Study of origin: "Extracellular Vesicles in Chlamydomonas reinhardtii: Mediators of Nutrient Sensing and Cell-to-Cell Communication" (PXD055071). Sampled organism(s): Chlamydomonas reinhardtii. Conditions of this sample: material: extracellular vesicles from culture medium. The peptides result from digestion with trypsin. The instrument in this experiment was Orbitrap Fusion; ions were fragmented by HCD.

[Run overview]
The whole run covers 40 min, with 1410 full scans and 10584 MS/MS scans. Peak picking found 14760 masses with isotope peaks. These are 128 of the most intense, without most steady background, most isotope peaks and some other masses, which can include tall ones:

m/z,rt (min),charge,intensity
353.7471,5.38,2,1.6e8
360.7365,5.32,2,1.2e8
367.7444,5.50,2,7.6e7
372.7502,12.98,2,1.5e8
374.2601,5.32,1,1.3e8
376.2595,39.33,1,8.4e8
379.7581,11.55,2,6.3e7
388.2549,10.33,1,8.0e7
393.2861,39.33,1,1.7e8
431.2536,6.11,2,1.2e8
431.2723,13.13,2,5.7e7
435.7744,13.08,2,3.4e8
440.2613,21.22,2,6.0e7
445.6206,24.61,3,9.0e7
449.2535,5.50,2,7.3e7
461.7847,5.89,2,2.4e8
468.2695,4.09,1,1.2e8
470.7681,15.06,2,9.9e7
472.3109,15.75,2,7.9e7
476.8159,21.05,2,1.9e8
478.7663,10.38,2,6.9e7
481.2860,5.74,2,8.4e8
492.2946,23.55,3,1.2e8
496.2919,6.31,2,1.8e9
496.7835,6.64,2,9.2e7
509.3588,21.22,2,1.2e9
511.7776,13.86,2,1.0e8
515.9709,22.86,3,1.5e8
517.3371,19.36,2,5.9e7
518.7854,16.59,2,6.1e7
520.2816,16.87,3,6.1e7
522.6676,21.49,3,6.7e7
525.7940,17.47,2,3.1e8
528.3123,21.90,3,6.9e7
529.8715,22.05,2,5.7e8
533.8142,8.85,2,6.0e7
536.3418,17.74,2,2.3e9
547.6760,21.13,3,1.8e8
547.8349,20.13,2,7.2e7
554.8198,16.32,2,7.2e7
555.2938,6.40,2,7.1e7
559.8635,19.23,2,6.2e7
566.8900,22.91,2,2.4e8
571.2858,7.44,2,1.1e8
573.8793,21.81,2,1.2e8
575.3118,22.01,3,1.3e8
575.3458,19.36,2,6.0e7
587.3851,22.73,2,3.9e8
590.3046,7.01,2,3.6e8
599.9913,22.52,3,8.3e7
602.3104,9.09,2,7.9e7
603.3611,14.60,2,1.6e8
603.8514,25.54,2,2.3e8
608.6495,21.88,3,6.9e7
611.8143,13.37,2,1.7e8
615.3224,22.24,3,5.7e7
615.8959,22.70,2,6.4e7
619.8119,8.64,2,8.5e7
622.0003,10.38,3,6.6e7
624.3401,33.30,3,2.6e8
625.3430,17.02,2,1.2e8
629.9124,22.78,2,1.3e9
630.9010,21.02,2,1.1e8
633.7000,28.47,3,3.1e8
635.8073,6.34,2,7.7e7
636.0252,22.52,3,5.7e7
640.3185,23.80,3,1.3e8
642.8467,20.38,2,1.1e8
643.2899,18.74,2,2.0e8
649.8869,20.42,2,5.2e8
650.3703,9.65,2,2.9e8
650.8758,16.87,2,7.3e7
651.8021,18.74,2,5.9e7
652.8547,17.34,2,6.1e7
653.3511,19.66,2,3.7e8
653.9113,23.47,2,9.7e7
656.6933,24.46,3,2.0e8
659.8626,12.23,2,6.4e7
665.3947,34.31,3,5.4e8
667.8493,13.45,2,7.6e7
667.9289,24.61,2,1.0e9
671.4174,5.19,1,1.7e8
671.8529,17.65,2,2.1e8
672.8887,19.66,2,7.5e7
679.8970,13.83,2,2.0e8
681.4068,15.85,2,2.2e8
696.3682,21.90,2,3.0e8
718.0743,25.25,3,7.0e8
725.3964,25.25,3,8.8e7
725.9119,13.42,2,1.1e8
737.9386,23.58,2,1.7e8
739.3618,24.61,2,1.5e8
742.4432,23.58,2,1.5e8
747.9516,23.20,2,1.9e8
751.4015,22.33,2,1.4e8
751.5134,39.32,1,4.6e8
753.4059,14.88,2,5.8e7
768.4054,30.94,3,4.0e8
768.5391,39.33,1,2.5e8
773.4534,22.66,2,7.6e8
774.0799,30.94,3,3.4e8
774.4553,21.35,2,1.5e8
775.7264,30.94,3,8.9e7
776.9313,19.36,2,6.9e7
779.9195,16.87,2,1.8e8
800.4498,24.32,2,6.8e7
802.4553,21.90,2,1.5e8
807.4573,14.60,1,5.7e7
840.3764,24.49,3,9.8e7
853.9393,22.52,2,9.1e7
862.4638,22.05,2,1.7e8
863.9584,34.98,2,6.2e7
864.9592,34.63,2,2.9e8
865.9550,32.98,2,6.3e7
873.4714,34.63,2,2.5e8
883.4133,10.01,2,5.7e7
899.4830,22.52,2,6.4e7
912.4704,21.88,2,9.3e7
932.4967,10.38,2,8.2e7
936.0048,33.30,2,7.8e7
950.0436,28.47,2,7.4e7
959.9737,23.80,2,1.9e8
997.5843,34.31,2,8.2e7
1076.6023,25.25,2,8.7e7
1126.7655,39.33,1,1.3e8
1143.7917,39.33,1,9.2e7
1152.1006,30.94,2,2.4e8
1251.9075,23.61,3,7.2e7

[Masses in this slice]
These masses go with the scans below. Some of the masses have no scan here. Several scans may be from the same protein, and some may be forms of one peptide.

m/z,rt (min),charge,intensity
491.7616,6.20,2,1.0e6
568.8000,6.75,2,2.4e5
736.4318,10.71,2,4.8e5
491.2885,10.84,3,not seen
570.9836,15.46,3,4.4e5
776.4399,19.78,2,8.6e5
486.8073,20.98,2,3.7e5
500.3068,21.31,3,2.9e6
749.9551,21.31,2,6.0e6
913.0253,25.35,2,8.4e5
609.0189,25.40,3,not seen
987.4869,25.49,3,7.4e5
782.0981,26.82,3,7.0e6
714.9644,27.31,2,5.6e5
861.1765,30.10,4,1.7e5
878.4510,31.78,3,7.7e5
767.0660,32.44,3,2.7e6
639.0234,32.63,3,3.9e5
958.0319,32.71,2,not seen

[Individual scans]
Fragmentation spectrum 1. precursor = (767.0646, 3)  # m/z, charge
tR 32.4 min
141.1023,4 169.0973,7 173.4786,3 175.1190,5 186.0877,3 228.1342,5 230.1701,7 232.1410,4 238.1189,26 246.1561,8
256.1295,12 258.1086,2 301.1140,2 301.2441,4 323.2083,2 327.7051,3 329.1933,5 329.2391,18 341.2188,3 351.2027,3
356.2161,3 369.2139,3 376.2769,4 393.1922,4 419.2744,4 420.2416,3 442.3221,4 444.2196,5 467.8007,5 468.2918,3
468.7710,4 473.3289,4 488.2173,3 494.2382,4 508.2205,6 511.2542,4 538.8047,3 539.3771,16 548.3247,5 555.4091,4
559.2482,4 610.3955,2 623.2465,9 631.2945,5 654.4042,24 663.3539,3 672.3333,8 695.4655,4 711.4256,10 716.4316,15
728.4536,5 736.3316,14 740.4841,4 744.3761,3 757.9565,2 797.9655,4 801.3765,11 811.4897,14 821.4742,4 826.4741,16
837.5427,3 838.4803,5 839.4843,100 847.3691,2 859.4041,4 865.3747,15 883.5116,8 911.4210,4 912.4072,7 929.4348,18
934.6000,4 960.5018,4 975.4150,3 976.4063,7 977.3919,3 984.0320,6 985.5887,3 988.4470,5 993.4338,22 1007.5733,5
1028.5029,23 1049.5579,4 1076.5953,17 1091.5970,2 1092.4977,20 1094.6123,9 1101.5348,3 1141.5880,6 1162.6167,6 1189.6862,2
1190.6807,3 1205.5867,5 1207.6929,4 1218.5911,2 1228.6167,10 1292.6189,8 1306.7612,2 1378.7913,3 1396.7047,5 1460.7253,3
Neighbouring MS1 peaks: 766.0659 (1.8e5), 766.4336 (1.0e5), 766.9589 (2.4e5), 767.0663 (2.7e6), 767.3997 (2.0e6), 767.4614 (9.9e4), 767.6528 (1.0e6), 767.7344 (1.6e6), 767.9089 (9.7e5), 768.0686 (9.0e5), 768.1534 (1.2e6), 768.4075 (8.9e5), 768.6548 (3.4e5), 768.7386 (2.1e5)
Peak identities: 141.1023 [internal PA-CO], 169.0973 [internal PA], 175.1190 [y1], 186.0877 [internal GQ], 228.1342 [internal VQ], 230.1701 [intact tag], 238.1189 [internal PAS-H2O], 246.1561 [y2], 256.1295 [internal PAS], 258.1086 [internal QE], 301.1140 [internal DGQ], 301.2441 [a1], 329.1933 [y3-CH4SO], 329.2391 [b1], 341.2188 [internal IVQ], 369.2139 [internal PASI], 393.1922 [y3], 444.2196 [y4-CH4SO], 488.2173 [y8-H2O++], 508.2205 [y4], 511.2542 [internal PIDGQ], 539.3771 [b3], 559.2482 [y5-CH4SO], 623.2465 [y5], 654.4042 [b4], 672.3333 [y6-CH4SO], 711.4256 [b5], 736.3316 [y6], 801.3765 [y7-CH4SO], 811.4897 [a6], 821.4742 [b6-H2O], 839.4843 [b6], 847.3691 [y7-H2O], 865.3747 [y7], 929.4348 [y8-CH4SO], 975.4150 [y8-H2O], 976.4063 [y8-NH3], 993.4338 [y8], 1007.5733 [b8], 1028.5029 [y9-CH4SO], 1076.5953 [b9-H2O], 1092.4977 [y9], 1094.6123 [b9], 1141.5880 [y10-CH4SO], 1189.6862 [b10-H2O], 1190.6807 [b10-H2O isotope], 1205.5867 [y10], 1207.6929 [b10], 1228.6167 [y11-CH4SO], 1292.6189 [y11], 1306.7612 [b11], 1396.7047 [y13-CH4SO]
Call: [TMT6plex]-VPIDGQPASIVQELDDM[Oxidation]AR, 0.99
Source protein: Dynamin-related GTPase (CHLRE_05g245950v5, A0A2K3DS62)

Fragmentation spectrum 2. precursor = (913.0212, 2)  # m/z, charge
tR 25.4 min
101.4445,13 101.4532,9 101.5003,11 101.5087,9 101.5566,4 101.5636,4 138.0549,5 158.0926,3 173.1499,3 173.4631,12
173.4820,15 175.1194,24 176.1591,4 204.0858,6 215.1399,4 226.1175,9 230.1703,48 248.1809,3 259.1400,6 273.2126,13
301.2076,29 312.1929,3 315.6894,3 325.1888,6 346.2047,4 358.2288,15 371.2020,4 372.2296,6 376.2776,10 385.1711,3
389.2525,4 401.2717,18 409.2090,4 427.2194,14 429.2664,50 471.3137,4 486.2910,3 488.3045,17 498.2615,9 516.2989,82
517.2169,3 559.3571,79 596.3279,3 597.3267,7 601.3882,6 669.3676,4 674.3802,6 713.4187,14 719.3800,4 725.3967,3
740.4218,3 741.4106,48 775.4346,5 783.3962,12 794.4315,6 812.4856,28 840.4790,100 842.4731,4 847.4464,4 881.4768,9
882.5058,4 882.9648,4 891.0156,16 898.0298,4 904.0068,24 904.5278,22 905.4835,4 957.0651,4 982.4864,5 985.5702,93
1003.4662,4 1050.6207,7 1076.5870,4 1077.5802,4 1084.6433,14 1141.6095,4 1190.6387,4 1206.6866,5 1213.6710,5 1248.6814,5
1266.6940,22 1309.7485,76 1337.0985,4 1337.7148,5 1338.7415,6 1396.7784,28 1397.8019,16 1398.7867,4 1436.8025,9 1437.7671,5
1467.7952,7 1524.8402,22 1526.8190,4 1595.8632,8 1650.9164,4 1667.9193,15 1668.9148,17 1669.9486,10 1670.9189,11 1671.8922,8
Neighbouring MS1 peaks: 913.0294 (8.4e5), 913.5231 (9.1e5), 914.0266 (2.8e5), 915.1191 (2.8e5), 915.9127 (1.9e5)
Peak identities: 158.0926 [y1-NH3], 175.1194 [y1], 215.1399 [internal LT], 226.1175 [internal PQ], 230.1703 [intact tag], 259.1400 [y2-NH3], 273.2126 [a1], 301.2076 [b1], 312.1929 [internal PLT], 325.1888 [internal PQV], 358.2288 [b2], 372.2296 [y3-NH3], 389.2525 [y3], 401.2717 [a3], 427.2194 [internal PLTD], 429.2664 [b3], 488.3045 [a4], 516.2989 [b4], 559.3571 [y5], 597.3267 [internal PLTDAV], 674.3802 [y6], 713.4187 [a6], 741.4106 [b6], 775.4346 [y7], 812.4856 [a7], 840.4790 [b7], 985.5702 [y9], 1050.6207 [b9], 1084.6433 [y10], 1248.6814 [b11-H2O], 1266.6940 [b11], 1309.7485 [y12], 1337.7148 [b12], 1396.7784 [y13], 1436.8025 [b13], 1524.8402 [y15], 1650.9164 [b15]
Call: [TMT6plex]-AGASPQVPLTDAVLTR, 0.99
Source protein: WSC domain-containing protein (CHLRE_10g427800v5, A0A2K3D9L8)

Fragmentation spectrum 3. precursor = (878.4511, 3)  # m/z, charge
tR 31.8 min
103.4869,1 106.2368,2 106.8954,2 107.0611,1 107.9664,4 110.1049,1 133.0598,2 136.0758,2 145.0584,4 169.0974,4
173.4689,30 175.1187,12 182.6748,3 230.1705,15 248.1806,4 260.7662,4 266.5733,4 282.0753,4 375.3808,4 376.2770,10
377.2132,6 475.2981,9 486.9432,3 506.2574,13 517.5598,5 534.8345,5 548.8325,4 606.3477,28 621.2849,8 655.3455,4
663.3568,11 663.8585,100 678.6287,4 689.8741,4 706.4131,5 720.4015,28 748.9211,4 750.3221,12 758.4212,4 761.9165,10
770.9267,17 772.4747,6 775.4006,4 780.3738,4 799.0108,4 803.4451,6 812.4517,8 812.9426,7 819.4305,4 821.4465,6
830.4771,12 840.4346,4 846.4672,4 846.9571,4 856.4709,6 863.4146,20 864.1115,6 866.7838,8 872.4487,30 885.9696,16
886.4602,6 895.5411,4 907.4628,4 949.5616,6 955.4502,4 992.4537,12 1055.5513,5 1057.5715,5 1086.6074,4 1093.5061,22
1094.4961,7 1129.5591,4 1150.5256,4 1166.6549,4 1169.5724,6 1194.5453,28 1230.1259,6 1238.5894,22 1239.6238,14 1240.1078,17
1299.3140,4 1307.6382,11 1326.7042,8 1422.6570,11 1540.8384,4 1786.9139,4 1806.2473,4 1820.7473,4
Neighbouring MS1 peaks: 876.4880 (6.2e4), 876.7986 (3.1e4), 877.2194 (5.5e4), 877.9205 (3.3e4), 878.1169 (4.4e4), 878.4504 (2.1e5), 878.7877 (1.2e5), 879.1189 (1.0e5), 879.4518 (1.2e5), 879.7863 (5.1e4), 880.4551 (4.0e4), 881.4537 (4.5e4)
Peak identities: 175.1187 [y1], 230.1705 [intact tag], 377.2132 [y3], 475.2981 [b4++], 506.2574 [y4], 548.8325 [b5++], 606.3477 [b6++], 621.2849 [y5], 655.3455 [b7-NH3++], 663.8585 [b7++], 720.4015 [b8++], 750.3221 [y6], 761.9165 [b9-H2O++], 770.9267 [b9++], 812.4517 [b10-H2O++], 812.9426 [b10-NH3++], 821.4465 [b10++], 863.4146 [y7], 872.4487 [p-H2O+++], 885.9696 [b11++], 992.4537 [y8], 1055.5513 [b14-H2O++], 1093.5061 [y9], 1194.5453 [y10], 1230.1259 [b17++], 1307.6382 [y11], 1326.7042 [b7], 1422.6570 [y12], 1540.8384 [b9]
Call: [TMT6plex]-K[TMT6plex]FTNFDDITTEIEDETTR, 0.99
Source protein: Dynamin-related GTPase (CHLRE_05g245950v5, A0A2K3DS62)

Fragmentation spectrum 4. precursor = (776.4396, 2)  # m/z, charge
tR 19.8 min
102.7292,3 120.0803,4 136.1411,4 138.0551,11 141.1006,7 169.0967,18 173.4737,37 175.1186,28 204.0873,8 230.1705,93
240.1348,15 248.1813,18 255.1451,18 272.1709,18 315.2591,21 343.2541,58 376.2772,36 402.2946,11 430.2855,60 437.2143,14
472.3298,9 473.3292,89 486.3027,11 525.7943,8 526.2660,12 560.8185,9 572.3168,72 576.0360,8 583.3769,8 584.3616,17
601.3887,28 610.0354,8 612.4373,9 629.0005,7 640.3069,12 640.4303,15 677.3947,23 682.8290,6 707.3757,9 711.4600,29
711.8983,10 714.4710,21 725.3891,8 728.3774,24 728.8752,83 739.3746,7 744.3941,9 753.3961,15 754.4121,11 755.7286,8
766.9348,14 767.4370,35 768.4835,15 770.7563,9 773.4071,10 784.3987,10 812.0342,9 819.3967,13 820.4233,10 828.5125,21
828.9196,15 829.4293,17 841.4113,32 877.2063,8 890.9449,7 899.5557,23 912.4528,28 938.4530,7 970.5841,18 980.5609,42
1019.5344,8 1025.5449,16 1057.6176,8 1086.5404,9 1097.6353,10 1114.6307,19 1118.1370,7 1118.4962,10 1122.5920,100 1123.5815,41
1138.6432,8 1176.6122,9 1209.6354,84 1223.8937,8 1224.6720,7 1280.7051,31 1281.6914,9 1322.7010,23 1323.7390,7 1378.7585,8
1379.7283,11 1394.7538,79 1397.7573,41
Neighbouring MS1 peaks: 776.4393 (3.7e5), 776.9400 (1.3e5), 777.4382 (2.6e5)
Peak identities: 175.1186 [y1], 230.1705 [intact tag], 240.1348 [internal AAP], 255.1451 [y2-NH3], 272.1709 [y2], 315.2591 [a1], 343.2541 [b1], 402.2946 [a2], 430.2855 [b2], 572.3168 [y6], 640.4303 [b4], 711.4600 [b5], 767.4370 [p-H2O++], 768.4835 [b6], 784.3987 [y8], 841.4113 [y9], 912.4528 [y10], 980.5609 [b8], 1025.5449 [y11], 1122.5920 [y12], 1138.6432 [b10], 1209.6354 [y13], 1280.7051 [b12]
Call: [TMT6plex]-LSPLAGPDSAAAPR, 0.99
Source protein: U3 small nucleolar RNA-associated protein 15 C-terminal domain-containing protein (CHLRE_03g196850v5, A0A2K3DYQ4)

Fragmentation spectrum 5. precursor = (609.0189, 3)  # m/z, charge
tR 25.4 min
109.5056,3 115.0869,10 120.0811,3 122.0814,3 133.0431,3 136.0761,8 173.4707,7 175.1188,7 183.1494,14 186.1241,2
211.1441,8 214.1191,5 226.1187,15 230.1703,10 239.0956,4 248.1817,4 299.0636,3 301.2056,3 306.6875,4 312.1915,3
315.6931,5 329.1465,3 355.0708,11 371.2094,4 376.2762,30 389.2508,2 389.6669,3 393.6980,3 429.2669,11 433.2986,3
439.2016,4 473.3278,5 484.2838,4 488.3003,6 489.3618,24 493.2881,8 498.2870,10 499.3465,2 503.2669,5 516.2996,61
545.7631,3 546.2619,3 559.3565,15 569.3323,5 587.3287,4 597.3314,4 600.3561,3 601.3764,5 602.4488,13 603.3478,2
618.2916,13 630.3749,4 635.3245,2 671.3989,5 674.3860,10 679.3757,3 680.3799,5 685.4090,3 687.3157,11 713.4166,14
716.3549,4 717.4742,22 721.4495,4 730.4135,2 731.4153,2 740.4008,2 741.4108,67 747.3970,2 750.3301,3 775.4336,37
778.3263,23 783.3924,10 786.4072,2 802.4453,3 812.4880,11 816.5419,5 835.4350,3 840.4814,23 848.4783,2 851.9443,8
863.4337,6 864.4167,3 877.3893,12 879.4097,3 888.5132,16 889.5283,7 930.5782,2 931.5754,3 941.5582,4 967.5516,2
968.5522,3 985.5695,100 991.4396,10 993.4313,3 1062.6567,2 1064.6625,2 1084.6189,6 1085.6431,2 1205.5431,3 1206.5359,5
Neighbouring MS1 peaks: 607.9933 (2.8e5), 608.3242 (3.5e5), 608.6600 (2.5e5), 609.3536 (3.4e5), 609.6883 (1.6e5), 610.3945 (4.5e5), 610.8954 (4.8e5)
Same neutral mass as scan 2, in a different charge state and at about the same time. Shared peaks include that scan's b6, b7, y1, y3, y5, y6, y7 and y9.
Peak identities: 175.1188 [y1], 183.1494 [internal PL-CO], 186.1241 [y3-H2O++], 211.1441 [internal PL], 226.1187 [internal PQ], 230.1703 [intact tag], 301.2056 [b1], 312.1915 [internal PLT], 389.2508 [y3], 429.2669 [b3], 484.2838 [y9-H2O++], 488.3003 [a4], 493.2881 [y9++], 498.2870 [b4-H2O], 516.2996 [b4], 559.3565 [y5], 603.3478 [p-NH3+++], 674.3860 [y6], 713.4166 [a6], 741.4108 [b6], 775.4336 [y7], 812.4880 [a7], 840.4814 [b7], 888.5132 [y8], 967.5516 [y9-H2O], 968.5522 [y9-NH3], 985.5695 [y9]
Call: [TMT6plex]-AGASPQVPLTDAVLTR, 0.99
Source protein: WSC domain-containing protein (CHLRE_10g427800v5, A0A2K3D9L8)

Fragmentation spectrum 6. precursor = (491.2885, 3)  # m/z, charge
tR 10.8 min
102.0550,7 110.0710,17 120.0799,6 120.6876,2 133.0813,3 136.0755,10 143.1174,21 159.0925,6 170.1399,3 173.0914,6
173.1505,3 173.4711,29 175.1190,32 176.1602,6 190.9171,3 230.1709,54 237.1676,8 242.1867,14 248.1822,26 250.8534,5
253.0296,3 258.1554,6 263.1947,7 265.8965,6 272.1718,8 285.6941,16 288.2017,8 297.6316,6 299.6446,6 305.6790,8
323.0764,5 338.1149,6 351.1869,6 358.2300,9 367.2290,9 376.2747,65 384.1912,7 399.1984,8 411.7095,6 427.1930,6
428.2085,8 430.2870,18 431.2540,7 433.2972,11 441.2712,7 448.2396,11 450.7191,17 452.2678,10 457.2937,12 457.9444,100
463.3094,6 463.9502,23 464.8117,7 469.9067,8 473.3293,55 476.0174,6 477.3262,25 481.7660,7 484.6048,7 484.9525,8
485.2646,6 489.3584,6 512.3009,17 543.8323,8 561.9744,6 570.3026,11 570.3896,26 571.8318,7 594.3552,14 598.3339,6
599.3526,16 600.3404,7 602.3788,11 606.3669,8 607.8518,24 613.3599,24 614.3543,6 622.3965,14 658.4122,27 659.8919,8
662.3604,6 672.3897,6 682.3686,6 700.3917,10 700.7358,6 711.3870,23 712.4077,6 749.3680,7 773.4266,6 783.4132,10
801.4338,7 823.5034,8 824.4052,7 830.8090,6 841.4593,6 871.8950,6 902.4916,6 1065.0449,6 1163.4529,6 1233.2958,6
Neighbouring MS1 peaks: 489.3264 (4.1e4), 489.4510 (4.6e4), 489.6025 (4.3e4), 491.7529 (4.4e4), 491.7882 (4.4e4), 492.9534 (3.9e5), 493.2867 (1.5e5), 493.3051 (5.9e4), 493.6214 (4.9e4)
Peak identities: 230.1709 [intact tag], 237.1676 [y2++], 285.6941 [y3++], 358.2300 [b2], 376.2747 [y1], 473.3293 [y2], 512.3009 [b4], 570.3896 [y3], 613.3599 [b5], 672.3897 [a6], 682.3686 [b6-H2O], 700.3917 [b6], 783.4132 [b7-H2O], 801.4338 [b7], 902.4916 [b8]
Call: [TMT6plex]-AGPGTSTTPPK[TMT6plex], 0.99
Source protein: Uncharacterized protein (CHLRE_09g411751v5, A0A2K3DFN1)

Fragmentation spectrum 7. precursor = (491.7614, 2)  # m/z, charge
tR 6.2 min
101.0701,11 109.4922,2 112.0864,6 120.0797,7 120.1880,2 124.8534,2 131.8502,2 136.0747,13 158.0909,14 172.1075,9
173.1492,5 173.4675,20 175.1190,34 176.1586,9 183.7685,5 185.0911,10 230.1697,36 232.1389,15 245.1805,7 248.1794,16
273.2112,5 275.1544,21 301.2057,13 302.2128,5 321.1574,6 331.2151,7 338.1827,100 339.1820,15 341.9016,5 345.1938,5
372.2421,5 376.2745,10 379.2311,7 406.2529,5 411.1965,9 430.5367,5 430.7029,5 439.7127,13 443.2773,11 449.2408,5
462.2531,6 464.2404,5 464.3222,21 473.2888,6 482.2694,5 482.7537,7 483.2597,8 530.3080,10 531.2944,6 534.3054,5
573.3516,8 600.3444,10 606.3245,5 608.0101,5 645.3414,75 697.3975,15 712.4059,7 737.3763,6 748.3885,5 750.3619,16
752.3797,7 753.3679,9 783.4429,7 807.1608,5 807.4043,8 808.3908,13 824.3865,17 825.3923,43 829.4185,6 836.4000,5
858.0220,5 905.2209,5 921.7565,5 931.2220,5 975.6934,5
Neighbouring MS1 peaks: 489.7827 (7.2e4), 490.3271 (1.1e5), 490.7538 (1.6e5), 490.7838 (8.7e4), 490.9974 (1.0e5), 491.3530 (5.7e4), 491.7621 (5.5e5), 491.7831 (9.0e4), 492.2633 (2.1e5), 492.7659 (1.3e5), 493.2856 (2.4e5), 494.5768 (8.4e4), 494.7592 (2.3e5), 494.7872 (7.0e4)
Peak identities: 112.0864 [R-NH3 immonium], 136.0747 [Y immonium], 158.0909 [y1-NH3], 175.1190 [y1], 230.1697 [intact tag], 273.2112 [a1], 301.2057 [b1], 321.1574 [y2-NH3], 338.1827 [y2], 372.2421 [b2], 443.2773 [b3], 482.7537 [p-H2O++], 483.2597 [p-H2O++ isotope], 530.3080 [b4], 645.3414 [b5], 808.3908 [b6]
Call: [TMT6plex]-AAASDYR, 0.75
Source protein: U3 small nucleolar RNA-associated protein 15 C-terminal domain-containing protein (CHLRE_03g196850v5, A0A2K3DYQ4), if the peptide is right

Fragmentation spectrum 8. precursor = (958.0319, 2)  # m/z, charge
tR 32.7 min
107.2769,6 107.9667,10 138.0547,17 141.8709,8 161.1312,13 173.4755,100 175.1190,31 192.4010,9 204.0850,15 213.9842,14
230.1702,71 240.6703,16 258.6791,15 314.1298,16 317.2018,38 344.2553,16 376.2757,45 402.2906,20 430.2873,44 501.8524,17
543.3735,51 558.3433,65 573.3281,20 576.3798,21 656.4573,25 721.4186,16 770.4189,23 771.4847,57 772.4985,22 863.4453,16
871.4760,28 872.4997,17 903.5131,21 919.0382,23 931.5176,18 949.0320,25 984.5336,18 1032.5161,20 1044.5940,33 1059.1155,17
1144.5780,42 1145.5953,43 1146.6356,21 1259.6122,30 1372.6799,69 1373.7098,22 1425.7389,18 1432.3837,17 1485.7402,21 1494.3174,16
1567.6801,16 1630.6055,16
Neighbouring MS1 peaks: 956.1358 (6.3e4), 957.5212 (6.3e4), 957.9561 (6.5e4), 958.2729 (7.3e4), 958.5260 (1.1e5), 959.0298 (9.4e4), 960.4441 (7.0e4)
Peak identities: 175.1190 [y1], 230.1702 [intact tag], 317.2018 [b1], 402.2906 [a2], 430.2873 [b2], 543.3735 [b3], 558.3433 [y6], 656.4573 [b4], 770.4189 [y8], 771.4847 [b5], 871.4760 [y9], 931.5176 [b6], 949.0320 [p-H2O++], 984.5336 [y10], 1044.5940 [b7], 1144.5780 [y11], 1259.6122 [y12], 1372.6799 [y13]
Call: [TMT6plex]-SLILDC[Carbamidomethyl]LTPDVAAAAR, 0.99
Source protein: Uncharacterized protein (CHLRE_19g751197v5, A0A2K3CNG0)

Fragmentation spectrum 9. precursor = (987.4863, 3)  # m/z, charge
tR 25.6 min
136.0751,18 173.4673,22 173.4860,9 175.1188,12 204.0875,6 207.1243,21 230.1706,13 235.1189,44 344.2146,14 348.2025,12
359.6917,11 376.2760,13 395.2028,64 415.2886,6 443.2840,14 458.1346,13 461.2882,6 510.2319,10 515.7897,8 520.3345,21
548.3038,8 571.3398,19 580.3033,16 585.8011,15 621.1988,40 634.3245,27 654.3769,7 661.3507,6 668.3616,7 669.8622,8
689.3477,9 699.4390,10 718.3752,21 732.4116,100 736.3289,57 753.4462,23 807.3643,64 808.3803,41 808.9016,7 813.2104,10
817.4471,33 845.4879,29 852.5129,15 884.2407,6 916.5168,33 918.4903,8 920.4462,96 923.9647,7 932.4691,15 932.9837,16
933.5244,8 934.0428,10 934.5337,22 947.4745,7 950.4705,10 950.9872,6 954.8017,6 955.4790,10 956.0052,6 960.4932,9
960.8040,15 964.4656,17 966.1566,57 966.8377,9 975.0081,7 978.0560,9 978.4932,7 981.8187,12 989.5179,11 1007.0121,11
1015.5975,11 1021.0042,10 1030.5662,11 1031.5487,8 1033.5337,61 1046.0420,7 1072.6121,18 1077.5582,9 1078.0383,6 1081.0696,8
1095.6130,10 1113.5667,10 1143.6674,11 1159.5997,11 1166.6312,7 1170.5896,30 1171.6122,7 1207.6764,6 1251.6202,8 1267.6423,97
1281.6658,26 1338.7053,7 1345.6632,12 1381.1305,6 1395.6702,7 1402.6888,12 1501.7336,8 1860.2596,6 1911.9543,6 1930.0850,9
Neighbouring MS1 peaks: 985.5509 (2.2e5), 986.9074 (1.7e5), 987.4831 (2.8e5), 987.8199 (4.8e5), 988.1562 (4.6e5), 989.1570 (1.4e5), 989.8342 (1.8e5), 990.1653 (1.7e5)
Peak identities: 136.0751 [Y immonium], 175.1188 [y1], 207.1243 [internal PH-CO], 230.1706 [intact tag], 235.1189 [internal PH], 344.2146 [b1], 348.2025 [internal PHI], 395.2028 [y3], 415.2886 [a2], 443.2840 [b2], 461.2882 [internal PHII], 510.2319 [y4], 571.3398 [b3], 585.8011 [y10++], 634.3245 [y11++], 654.3769 [b4-CH4SO], 689.3477 [y12-H2O++], 718.3752 [b4], 736.3289 [y6], 753.4462 [b5-CH4SO], 807.3643 [y7], 817.4471 [b5], 852.5129 [b6-CH4SO], 916.5168 [b6], 920.4462 [y8], 964.4656 [b15++], 966.1566 [p-CH4SO+++], 981.8187 [p-NH3+++], 1021.0042 [b16++], 1030.5662 [b7], 1033.5337 [y9], 1077.5582 [b17++], 1159.5997 [b8], 1166.6312 [b9-CH4SO], 1170.5896 [y10], 1267.6423 [y11], 1281.6658 [b10-CH4SO], 1345.6632 [b10], 1402.6888 [b11]
Call: [TMT6plex]-NVQM[Oxidation]VVNEADGYQPHIIAPEN[Deamidated]GYR, 0.99
Source protein: Dynamin-related GTPase (CHLRE_05g245950v5, A0A2K3DS62)

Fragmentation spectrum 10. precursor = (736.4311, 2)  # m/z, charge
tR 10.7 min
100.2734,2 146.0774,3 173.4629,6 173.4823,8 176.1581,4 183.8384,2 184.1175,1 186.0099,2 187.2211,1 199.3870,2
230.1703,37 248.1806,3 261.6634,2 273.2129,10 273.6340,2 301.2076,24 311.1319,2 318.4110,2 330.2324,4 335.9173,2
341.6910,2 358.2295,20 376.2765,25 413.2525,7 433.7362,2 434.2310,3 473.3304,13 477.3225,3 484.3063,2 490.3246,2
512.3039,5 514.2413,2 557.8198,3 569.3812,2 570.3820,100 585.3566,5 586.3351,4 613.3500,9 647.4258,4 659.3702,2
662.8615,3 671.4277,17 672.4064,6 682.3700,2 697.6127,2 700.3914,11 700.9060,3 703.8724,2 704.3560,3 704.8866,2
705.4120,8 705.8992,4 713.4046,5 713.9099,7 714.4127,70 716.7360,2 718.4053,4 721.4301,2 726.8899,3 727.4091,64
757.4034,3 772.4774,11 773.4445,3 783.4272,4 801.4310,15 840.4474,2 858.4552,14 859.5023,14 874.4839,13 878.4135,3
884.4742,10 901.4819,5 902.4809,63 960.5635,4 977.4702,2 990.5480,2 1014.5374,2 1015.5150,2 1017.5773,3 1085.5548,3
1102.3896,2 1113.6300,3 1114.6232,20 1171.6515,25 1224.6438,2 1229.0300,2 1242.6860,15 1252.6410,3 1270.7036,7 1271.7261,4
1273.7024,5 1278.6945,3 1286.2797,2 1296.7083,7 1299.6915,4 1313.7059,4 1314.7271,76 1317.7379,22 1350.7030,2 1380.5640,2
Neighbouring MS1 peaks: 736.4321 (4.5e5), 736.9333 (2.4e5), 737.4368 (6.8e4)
The same neutral mass as scan 6, at another charge and at about the same time. Shared peaks include that scan's b4, b5, b6, b7, b8, y1, y2 and y3.
Peak identities: 230.1703 [intact tag], 273.2129 [a1], 301.2076 [b1], 330.2324 [a2], 358.2295 [b2], 376.2765 [y1], 473.3304 [y2], 484.3063 [a4], 512.3039 [b4], 557.8198 [y9++], 570.3820 [y3], 585.3566 [a5], 586.3351 [y10++], 613.3500 [b5], 671.4277 [y4], 682.3700 [b6-H2O], 700.3914 [b6], 772.4774 [y5], 783.4272 [b7-H2O], 801.4310 [b7], 859.5023 [y6], 874.4839 [a8], 884.4742 [b8-H2O], 902.4809 [b8], 960.5635 [y7], 1017.5773 [y8], 1114.6232 [y9], 1171.6515 [y10]
Call: [TMT6plex]-AGPGTSTTPPK[TMT6plex], 0.99
Source protein: Uncharacterized protein (CHLRE_09g411751v5, A0A2K3DFN1)

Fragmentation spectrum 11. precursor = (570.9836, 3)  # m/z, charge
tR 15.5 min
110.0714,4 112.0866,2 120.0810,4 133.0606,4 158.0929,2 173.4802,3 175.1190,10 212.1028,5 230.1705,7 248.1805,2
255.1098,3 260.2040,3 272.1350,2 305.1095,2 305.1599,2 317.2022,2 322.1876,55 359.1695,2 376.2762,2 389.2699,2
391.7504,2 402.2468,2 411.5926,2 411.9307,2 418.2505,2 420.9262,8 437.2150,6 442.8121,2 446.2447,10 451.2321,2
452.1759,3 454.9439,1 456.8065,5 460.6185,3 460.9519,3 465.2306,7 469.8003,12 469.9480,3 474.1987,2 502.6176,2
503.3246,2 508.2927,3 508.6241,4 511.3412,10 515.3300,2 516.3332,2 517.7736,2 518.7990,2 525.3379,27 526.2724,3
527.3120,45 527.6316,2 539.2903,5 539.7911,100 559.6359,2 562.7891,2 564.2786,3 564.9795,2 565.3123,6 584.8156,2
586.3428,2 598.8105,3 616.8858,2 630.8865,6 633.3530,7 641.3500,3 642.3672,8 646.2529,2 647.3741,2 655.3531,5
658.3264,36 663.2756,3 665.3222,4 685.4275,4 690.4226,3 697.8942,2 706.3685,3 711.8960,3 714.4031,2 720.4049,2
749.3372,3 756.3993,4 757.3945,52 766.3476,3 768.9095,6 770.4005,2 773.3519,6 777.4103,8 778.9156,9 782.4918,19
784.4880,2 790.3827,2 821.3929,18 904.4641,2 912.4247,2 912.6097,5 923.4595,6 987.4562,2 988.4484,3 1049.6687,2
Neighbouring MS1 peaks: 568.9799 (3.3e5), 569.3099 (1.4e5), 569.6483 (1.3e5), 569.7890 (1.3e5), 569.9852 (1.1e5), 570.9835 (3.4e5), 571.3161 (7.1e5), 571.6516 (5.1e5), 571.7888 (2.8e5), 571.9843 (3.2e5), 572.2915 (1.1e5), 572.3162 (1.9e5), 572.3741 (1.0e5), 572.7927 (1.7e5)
Peak identities: 112.0866 [R-NH3 immonium], 158.0929 [y1-NH3], 175.1190 [y1], 230.1705 [intact tag], 272.1350 [y2-NH3], 317.2022 [b1], 391.7504 [y7++], 402.2468 [y3], 418.2505 [a2], 446.2447 [b2], 465.2306 [b6++], 469.8003 [y8++], 515.3300 [y4], 518.7990 [y9-NH3++], 527.3120 [y9++], 564.9795 [p-H2O+++], 565.3123 [p-NH3+++], 598.8105 [b9++], 633.3530 [y11++], 655.3531 [b10++], 658.3264 [b4], 711.8960 [b11++], 768.9095 [b12++], 773.3519 [b5], 782.4918 [y7], 912.4247 [b6-NH3]
Call: [TMT6plex]-SEPDDRPGLILNR, 0.99
Source protein: LysM domain-containing protein (CHLRE_10g456950v5, A0A2K3DBK1)

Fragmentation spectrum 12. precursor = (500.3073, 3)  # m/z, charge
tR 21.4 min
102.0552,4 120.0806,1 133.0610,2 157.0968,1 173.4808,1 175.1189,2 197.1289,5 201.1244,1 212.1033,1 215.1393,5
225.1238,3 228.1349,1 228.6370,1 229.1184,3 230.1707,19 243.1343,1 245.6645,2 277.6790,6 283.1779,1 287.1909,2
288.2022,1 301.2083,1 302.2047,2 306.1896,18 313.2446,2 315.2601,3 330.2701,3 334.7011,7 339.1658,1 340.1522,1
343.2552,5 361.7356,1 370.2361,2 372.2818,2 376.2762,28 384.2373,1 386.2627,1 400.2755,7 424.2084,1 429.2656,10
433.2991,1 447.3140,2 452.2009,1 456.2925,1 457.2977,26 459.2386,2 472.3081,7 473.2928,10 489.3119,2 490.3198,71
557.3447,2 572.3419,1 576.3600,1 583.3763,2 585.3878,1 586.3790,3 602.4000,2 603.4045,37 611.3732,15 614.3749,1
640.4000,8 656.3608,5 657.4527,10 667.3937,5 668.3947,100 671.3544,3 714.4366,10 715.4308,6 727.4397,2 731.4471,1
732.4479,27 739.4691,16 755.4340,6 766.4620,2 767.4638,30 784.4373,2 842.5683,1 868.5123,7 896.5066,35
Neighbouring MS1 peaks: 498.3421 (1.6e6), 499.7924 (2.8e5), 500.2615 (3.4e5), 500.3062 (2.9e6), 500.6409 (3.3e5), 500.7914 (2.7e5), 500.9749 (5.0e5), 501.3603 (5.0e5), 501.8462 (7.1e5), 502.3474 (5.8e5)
Peak identities: 102.0552 [E immonium], 157.0968 [internal GV], 201.1244 [internal VE-CO], 212.1033 [internal GPG], 215.1393 [internal EL-CO], 225.1238 [internal EL-H2O], 228.1349 [internal LN], 229.1184 [internal VE], 230.1707 [intact tag], 243.1343 [internal EL], 245.6645 [y2++], 287.1909 [b1], 302.2047 [y3++], 372.2818 [a2], 376.2762 [y1], 400.2755 [b2], 457.2977 [b3], 472.3081 [y2-H2O], 473.2928 [y2-NH3], 490.3198 [y2], 583.3763 [a5], 586.3790 [y3-NH3], 603.4045 [y3], 611.3732 [b5], 640.4000 [a6], 668.3947 [b6], 714.4366 [y4-H2O], 732.4479 [y4], 739.4691 [a7], 767.4638 [b7], 868.5123 [a8], 896.5066 [b8]
Call: [TMT6plex]-GLGPGGVELNK[TMT6plex], 0.99
Source protein: Uncharacterized protein (CHLRE_17g738000v5, A0A2K3CRI8)

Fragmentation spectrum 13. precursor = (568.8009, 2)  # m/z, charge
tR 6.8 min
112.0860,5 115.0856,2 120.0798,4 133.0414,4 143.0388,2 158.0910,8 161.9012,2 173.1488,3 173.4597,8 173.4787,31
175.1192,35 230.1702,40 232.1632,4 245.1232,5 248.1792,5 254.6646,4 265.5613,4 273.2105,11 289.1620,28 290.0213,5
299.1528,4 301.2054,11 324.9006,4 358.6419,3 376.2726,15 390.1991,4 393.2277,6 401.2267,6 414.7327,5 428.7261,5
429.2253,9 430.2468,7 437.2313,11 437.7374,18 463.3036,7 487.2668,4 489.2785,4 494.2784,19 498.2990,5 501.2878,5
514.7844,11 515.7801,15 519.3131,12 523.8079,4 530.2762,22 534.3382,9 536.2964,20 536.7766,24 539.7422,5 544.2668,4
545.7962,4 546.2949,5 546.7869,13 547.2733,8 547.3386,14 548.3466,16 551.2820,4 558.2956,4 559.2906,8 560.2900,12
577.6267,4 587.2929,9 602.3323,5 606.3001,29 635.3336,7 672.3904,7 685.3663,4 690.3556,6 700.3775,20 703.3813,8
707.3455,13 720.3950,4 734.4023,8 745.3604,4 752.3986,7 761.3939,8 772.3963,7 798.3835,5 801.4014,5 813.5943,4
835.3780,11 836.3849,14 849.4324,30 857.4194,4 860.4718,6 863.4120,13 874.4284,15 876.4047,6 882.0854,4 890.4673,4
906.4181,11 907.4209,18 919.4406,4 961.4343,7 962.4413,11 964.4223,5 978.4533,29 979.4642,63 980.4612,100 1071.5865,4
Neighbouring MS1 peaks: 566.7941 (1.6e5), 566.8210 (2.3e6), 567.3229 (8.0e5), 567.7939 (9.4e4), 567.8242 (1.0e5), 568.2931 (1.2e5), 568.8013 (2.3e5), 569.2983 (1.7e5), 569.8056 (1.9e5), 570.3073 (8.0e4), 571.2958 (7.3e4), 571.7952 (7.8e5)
Peak identities: 112.0860 [R-NH3 immonium], 133.0414 [C(cam) immonium], 158.0910 [y1-NH3], 175.1192 [y1], 230.1702 [intact tag], 273.2105 [a1], 301.2054 [b1], 430.2468 [b2], 501.2878 [b3], 560.2900 [p-NH3++], 602.3323 [b4], 685.3663 [b5-H2O], 703.3813 [b5], 707.3455 [y6], 836.3849 [y7], 863.4120 [b6]
Call: [TMT6plex]-AEATTC[Carbamidomethyl]VR, 0.90
Source protein: MI domain-containing protein (CHLRE_12g529950v5, A0A2K3D4R1)

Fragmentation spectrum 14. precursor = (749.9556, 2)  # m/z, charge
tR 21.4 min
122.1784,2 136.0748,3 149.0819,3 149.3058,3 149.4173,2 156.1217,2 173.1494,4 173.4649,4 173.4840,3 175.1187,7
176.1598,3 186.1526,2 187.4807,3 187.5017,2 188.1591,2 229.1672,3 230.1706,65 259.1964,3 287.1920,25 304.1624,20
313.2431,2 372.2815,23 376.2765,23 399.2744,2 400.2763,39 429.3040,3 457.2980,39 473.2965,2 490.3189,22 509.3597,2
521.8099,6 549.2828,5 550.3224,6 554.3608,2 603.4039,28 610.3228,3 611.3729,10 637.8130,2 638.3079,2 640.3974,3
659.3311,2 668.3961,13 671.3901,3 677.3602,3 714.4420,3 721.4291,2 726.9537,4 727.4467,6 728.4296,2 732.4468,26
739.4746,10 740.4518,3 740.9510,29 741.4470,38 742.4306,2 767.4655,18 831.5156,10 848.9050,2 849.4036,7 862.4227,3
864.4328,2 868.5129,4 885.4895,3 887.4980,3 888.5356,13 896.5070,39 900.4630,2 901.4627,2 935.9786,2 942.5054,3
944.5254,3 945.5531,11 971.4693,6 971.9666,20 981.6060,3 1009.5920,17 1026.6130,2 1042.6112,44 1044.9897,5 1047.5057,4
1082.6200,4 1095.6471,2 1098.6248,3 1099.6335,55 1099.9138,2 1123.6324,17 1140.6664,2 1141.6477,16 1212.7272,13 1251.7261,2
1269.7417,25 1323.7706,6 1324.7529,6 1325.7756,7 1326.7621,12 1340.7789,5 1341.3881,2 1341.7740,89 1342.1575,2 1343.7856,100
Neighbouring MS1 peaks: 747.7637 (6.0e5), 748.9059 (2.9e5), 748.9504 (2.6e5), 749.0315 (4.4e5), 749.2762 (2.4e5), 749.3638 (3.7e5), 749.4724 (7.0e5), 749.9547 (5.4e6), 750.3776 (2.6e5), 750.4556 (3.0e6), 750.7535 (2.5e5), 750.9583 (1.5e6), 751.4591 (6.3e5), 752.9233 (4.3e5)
The same neutral mass as scan 12, in a different charge state and at about the same time. Shared peaks include scan 12's b5, b6, b7, b8, y1, y2, y3 and y4.
Peak identities: 230.1706 [intact tag], 259.1964 [a1], 287.1920 [b1], 372.2815 [a2], 376.2765 [y1], 400.2763 [b2], 429.3040 [a3], 457.2980 [b3], 473.2965 [y2-NH3], 490.3189 [y2], 521.8099 [y8++], 550.3224 [y9++], 603.4039 [y3], 611.3729 [b5], 640.3974 [a6], 668.3961 [b6], 714.4420 [y4-H2O], 732.4468 [y4], 740.9510 [p-H2O++], 741.4470 [p-NH3++], 767.4655 [b7], 831.5156 [y5], 868.5129 [a8], 888.5356 [y6], 896.5070 [b8], 945.5531 [y7], 1009.5920 [b9], 1042.6112 [y8], 1099.6335 [y9], 1123.6324 [b10], 1212.7272 [y10]
Call: [TMT6plex]-GLGPGGVELNK[TMT6plex], 0.99
Source protein: Uncharacterized protein (CHLRE_17g738000v5, A0A2K3CRI8)

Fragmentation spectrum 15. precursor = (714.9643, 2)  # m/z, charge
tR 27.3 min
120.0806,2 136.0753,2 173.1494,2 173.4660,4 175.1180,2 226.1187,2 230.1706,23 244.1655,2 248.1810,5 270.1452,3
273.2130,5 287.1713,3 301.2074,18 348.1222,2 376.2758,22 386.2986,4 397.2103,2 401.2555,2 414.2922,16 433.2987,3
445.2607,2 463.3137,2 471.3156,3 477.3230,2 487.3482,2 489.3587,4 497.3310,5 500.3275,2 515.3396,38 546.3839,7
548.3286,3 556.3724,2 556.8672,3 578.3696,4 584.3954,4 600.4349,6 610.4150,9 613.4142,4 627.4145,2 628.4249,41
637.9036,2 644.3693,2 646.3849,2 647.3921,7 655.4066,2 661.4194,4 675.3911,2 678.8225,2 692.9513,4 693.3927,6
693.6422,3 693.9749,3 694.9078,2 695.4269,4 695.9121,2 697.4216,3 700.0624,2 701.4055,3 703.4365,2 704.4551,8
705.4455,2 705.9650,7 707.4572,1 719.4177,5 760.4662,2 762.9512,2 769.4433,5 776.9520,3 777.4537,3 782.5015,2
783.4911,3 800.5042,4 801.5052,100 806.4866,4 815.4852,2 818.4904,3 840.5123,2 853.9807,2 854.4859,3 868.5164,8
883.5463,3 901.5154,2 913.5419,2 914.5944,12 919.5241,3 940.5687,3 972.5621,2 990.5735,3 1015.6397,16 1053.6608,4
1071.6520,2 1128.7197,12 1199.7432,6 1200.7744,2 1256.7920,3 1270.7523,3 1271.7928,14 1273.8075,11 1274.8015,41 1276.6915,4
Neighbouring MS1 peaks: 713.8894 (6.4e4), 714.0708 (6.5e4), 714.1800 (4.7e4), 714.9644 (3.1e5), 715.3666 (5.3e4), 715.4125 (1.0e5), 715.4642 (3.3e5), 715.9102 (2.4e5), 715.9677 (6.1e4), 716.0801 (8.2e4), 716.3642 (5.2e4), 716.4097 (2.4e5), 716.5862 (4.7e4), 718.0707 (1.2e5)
Peak identities: 230.1706 [intact tag], 273.2130 [a1], 301.2074 [b1], 376.2758 [y1], 386.2986 [a2], 401.2555 [y6++], 414.2922 [b2], 487.3482 [a3], 489.3587 [y2], 497.3310 [b3-H2O], 515.3396 [b3], 546.3839 [y3], 610.4150 [b4-H2O], 628.4249 [b4], 704.4551 [y5], 705.9650 [p-H2O++], 707.4572 [b5-H2O], 782.5015 [b6], 783.4911 [y6-H2O], 801.5052 [y6], 883.5463 [b7], 914.5944 [y7], 940.5687 [b8], 1015.6397 [y8], 1053.6608 [b9], 1128.7197 [y9]
Call: [TMT6plex]-ALTLPGTGLK[TMT6plex], 0.99
Source protein: Uncharacterized protein (CHLRE_12g553678v5, A0A2K3D738)

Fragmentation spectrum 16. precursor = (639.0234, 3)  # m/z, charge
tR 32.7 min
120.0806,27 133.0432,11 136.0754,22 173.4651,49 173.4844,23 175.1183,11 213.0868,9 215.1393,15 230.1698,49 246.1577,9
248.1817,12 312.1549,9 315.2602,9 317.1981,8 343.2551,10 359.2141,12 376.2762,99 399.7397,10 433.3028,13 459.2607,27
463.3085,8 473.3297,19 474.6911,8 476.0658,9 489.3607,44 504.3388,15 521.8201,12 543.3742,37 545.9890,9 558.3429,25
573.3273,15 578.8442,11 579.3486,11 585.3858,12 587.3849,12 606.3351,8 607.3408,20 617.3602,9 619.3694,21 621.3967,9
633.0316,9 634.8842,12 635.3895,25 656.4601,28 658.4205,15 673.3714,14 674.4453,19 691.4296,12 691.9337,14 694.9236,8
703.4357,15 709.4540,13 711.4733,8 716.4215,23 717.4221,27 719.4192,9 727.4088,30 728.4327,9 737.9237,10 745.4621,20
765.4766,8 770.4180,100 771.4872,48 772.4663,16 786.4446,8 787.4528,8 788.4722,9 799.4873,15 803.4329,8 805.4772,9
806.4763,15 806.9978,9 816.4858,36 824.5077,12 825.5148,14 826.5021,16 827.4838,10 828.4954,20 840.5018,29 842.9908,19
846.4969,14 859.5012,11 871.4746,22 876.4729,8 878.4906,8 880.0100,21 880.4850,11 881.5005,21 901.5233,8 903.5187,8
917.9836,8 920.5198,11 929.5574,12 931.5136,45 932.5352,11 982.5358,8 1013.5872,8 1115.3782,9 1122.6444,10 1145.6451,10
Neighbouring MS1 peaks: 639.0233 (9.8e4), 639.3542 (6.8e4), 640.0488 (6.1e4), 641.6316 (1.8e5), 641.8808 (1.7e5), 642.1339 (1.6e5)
The same neutral mass as scan 8, in a different charge state and at about the same time. Shared peaks include that scan's b3, b4, b5, b6, y1, y6, y8 and y9.
Peak identities: 133.0432 [C(cam) immonium], 175.1183 [y1], 230.1698 [intact tag], 246.1577 [y2], 312.1549 [internal PDV], 317.1981 [b1], 459.2607 [y5], 543.3742 [b3], 558.3429 [y6], 633.0316 [p-H2O+++], 656.4601 [b4], 673.3714 [y7], 770.4180 [y8], 771.4872 [b5], 871.4746 [y9], 903.5187 [a6], 931.5136 [b6], 1145.6451 [b8]
Call: [TMT6plex]-SLILDC[Carbamidomethyl]LTPDVAAAAR, 0.99
Source protein: Uncharacterized protein (CHLRE_19g751197v5, A0A2K3CNG0)

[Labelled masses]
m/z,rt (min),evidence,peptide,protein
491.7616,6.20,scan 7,[TMT6plex]-AAASDYR (uncertain),"U3 small nucleolar RNA-associated protein 15 C-terminal domain-containing protein (A0A2K3DYQ4), if the peptide is right"
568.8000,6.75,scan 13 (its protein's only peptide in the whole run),[TMT6plex]-AEATTC[Carbamidomethyl]VR,MI domain-containing protein (A0A2K3D4R1) (rests on one peptide)
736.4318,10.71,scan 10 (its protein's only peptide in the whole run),[TMT6plex]-AGPGTSTTPPK[TMT6plex],Uncharacterized protein (A0A2K3DFN1) (rests on one peptide)
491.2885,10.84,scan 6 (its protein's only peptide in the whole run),[TMT6plex]-AGPGTSTTPPK[TMT6plex],Uncharacterized protein (A0A2K3DFN1) (rests on one peptide)
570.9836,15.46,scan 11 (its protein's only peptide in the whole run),[TMT6plex]-SEPDDRPGLILNR,LysM domain-containing protein (A0A2K3DBK1) (rests on one peptide)
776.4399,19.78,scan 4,[TMT6plex]-LSPLAGPDSAAAPR,U3 small nucleolar RNA-associated protein 15 C-terminal domain-containing protein (A0A2K3DYQ4)
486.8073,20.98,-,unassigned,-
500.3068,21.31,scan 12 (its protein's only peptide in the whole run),[TMT6plex]-GLGPGGVELNK[TMT6plex],Uncharacterized protein (A0A2K3CRI8) (rests on one peptide)
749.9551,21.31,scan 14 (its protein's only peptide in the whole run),[TMT6plex]-GLGPGGVELNK[TMT6plex],Uncharacterized protein (A0A2K3CRI8) (rests on one peptide)
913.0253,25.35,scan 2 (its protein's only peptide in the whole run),[TMT6plex]-AGASPQVPLTDAVLTR,WSC domain-containing protein (A0A2K3D9L8) (rests on one peptide)
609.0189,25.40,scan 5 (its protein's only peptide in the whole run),[TMT6plex]-AGASPQVPLTDAVLTR,WSC domain-containing protein (A0A2K3D9L8) (rests on one peptide)
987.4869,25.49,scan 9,[TMT6plex]-NVQM[Oxidation]VVNEADGYQPHIIAPEN[Deamidated]GYR,Dynamin-related GTPase (A0A2K3DS62)
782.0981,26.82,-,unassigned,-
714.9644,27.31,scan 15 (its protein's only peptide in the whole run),[TMT6plex]-ALTLPGTGLK[TMT6plex],Uncharacterized protein (A0A2K3D738) (rests on one peptide)
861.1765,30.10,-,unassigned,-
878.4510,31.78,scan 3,[TMT6plex]-K[TMT6plex]FTNFDDITTEIEDETTR,Dynamin-related GTPase (A0A2K3DS62)
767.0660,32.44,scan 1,[TMT6plex]-VPIDGQPASIVQELDDM[Oxidation]AR,Dynamin-related GTPase (A0A2K3DS62)
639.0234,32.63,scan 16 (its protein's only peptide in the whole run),[TMT6plex]-SLILDC[Carbamidomethyl]LTPDVAAAAR,Uncharacterized protein (A0A2K3CNG0) (rests on one peptide)
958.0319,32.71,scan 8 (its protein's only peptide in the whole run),[TMT6plex]-SLILDC[Carbamidomethyl]LTPDVAAAAR,Uncharacterized protein (A0A2K3CNG0) (rests on one peptide)

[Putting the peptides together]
- Scans 1, 3 and 9: 3 peptides of Dynamin-related GTPase (CHLRE_05g245950v5, A0A2K3DS62). These scans cover residues 96-113, 152-170 and 387-410 of its 628 residues.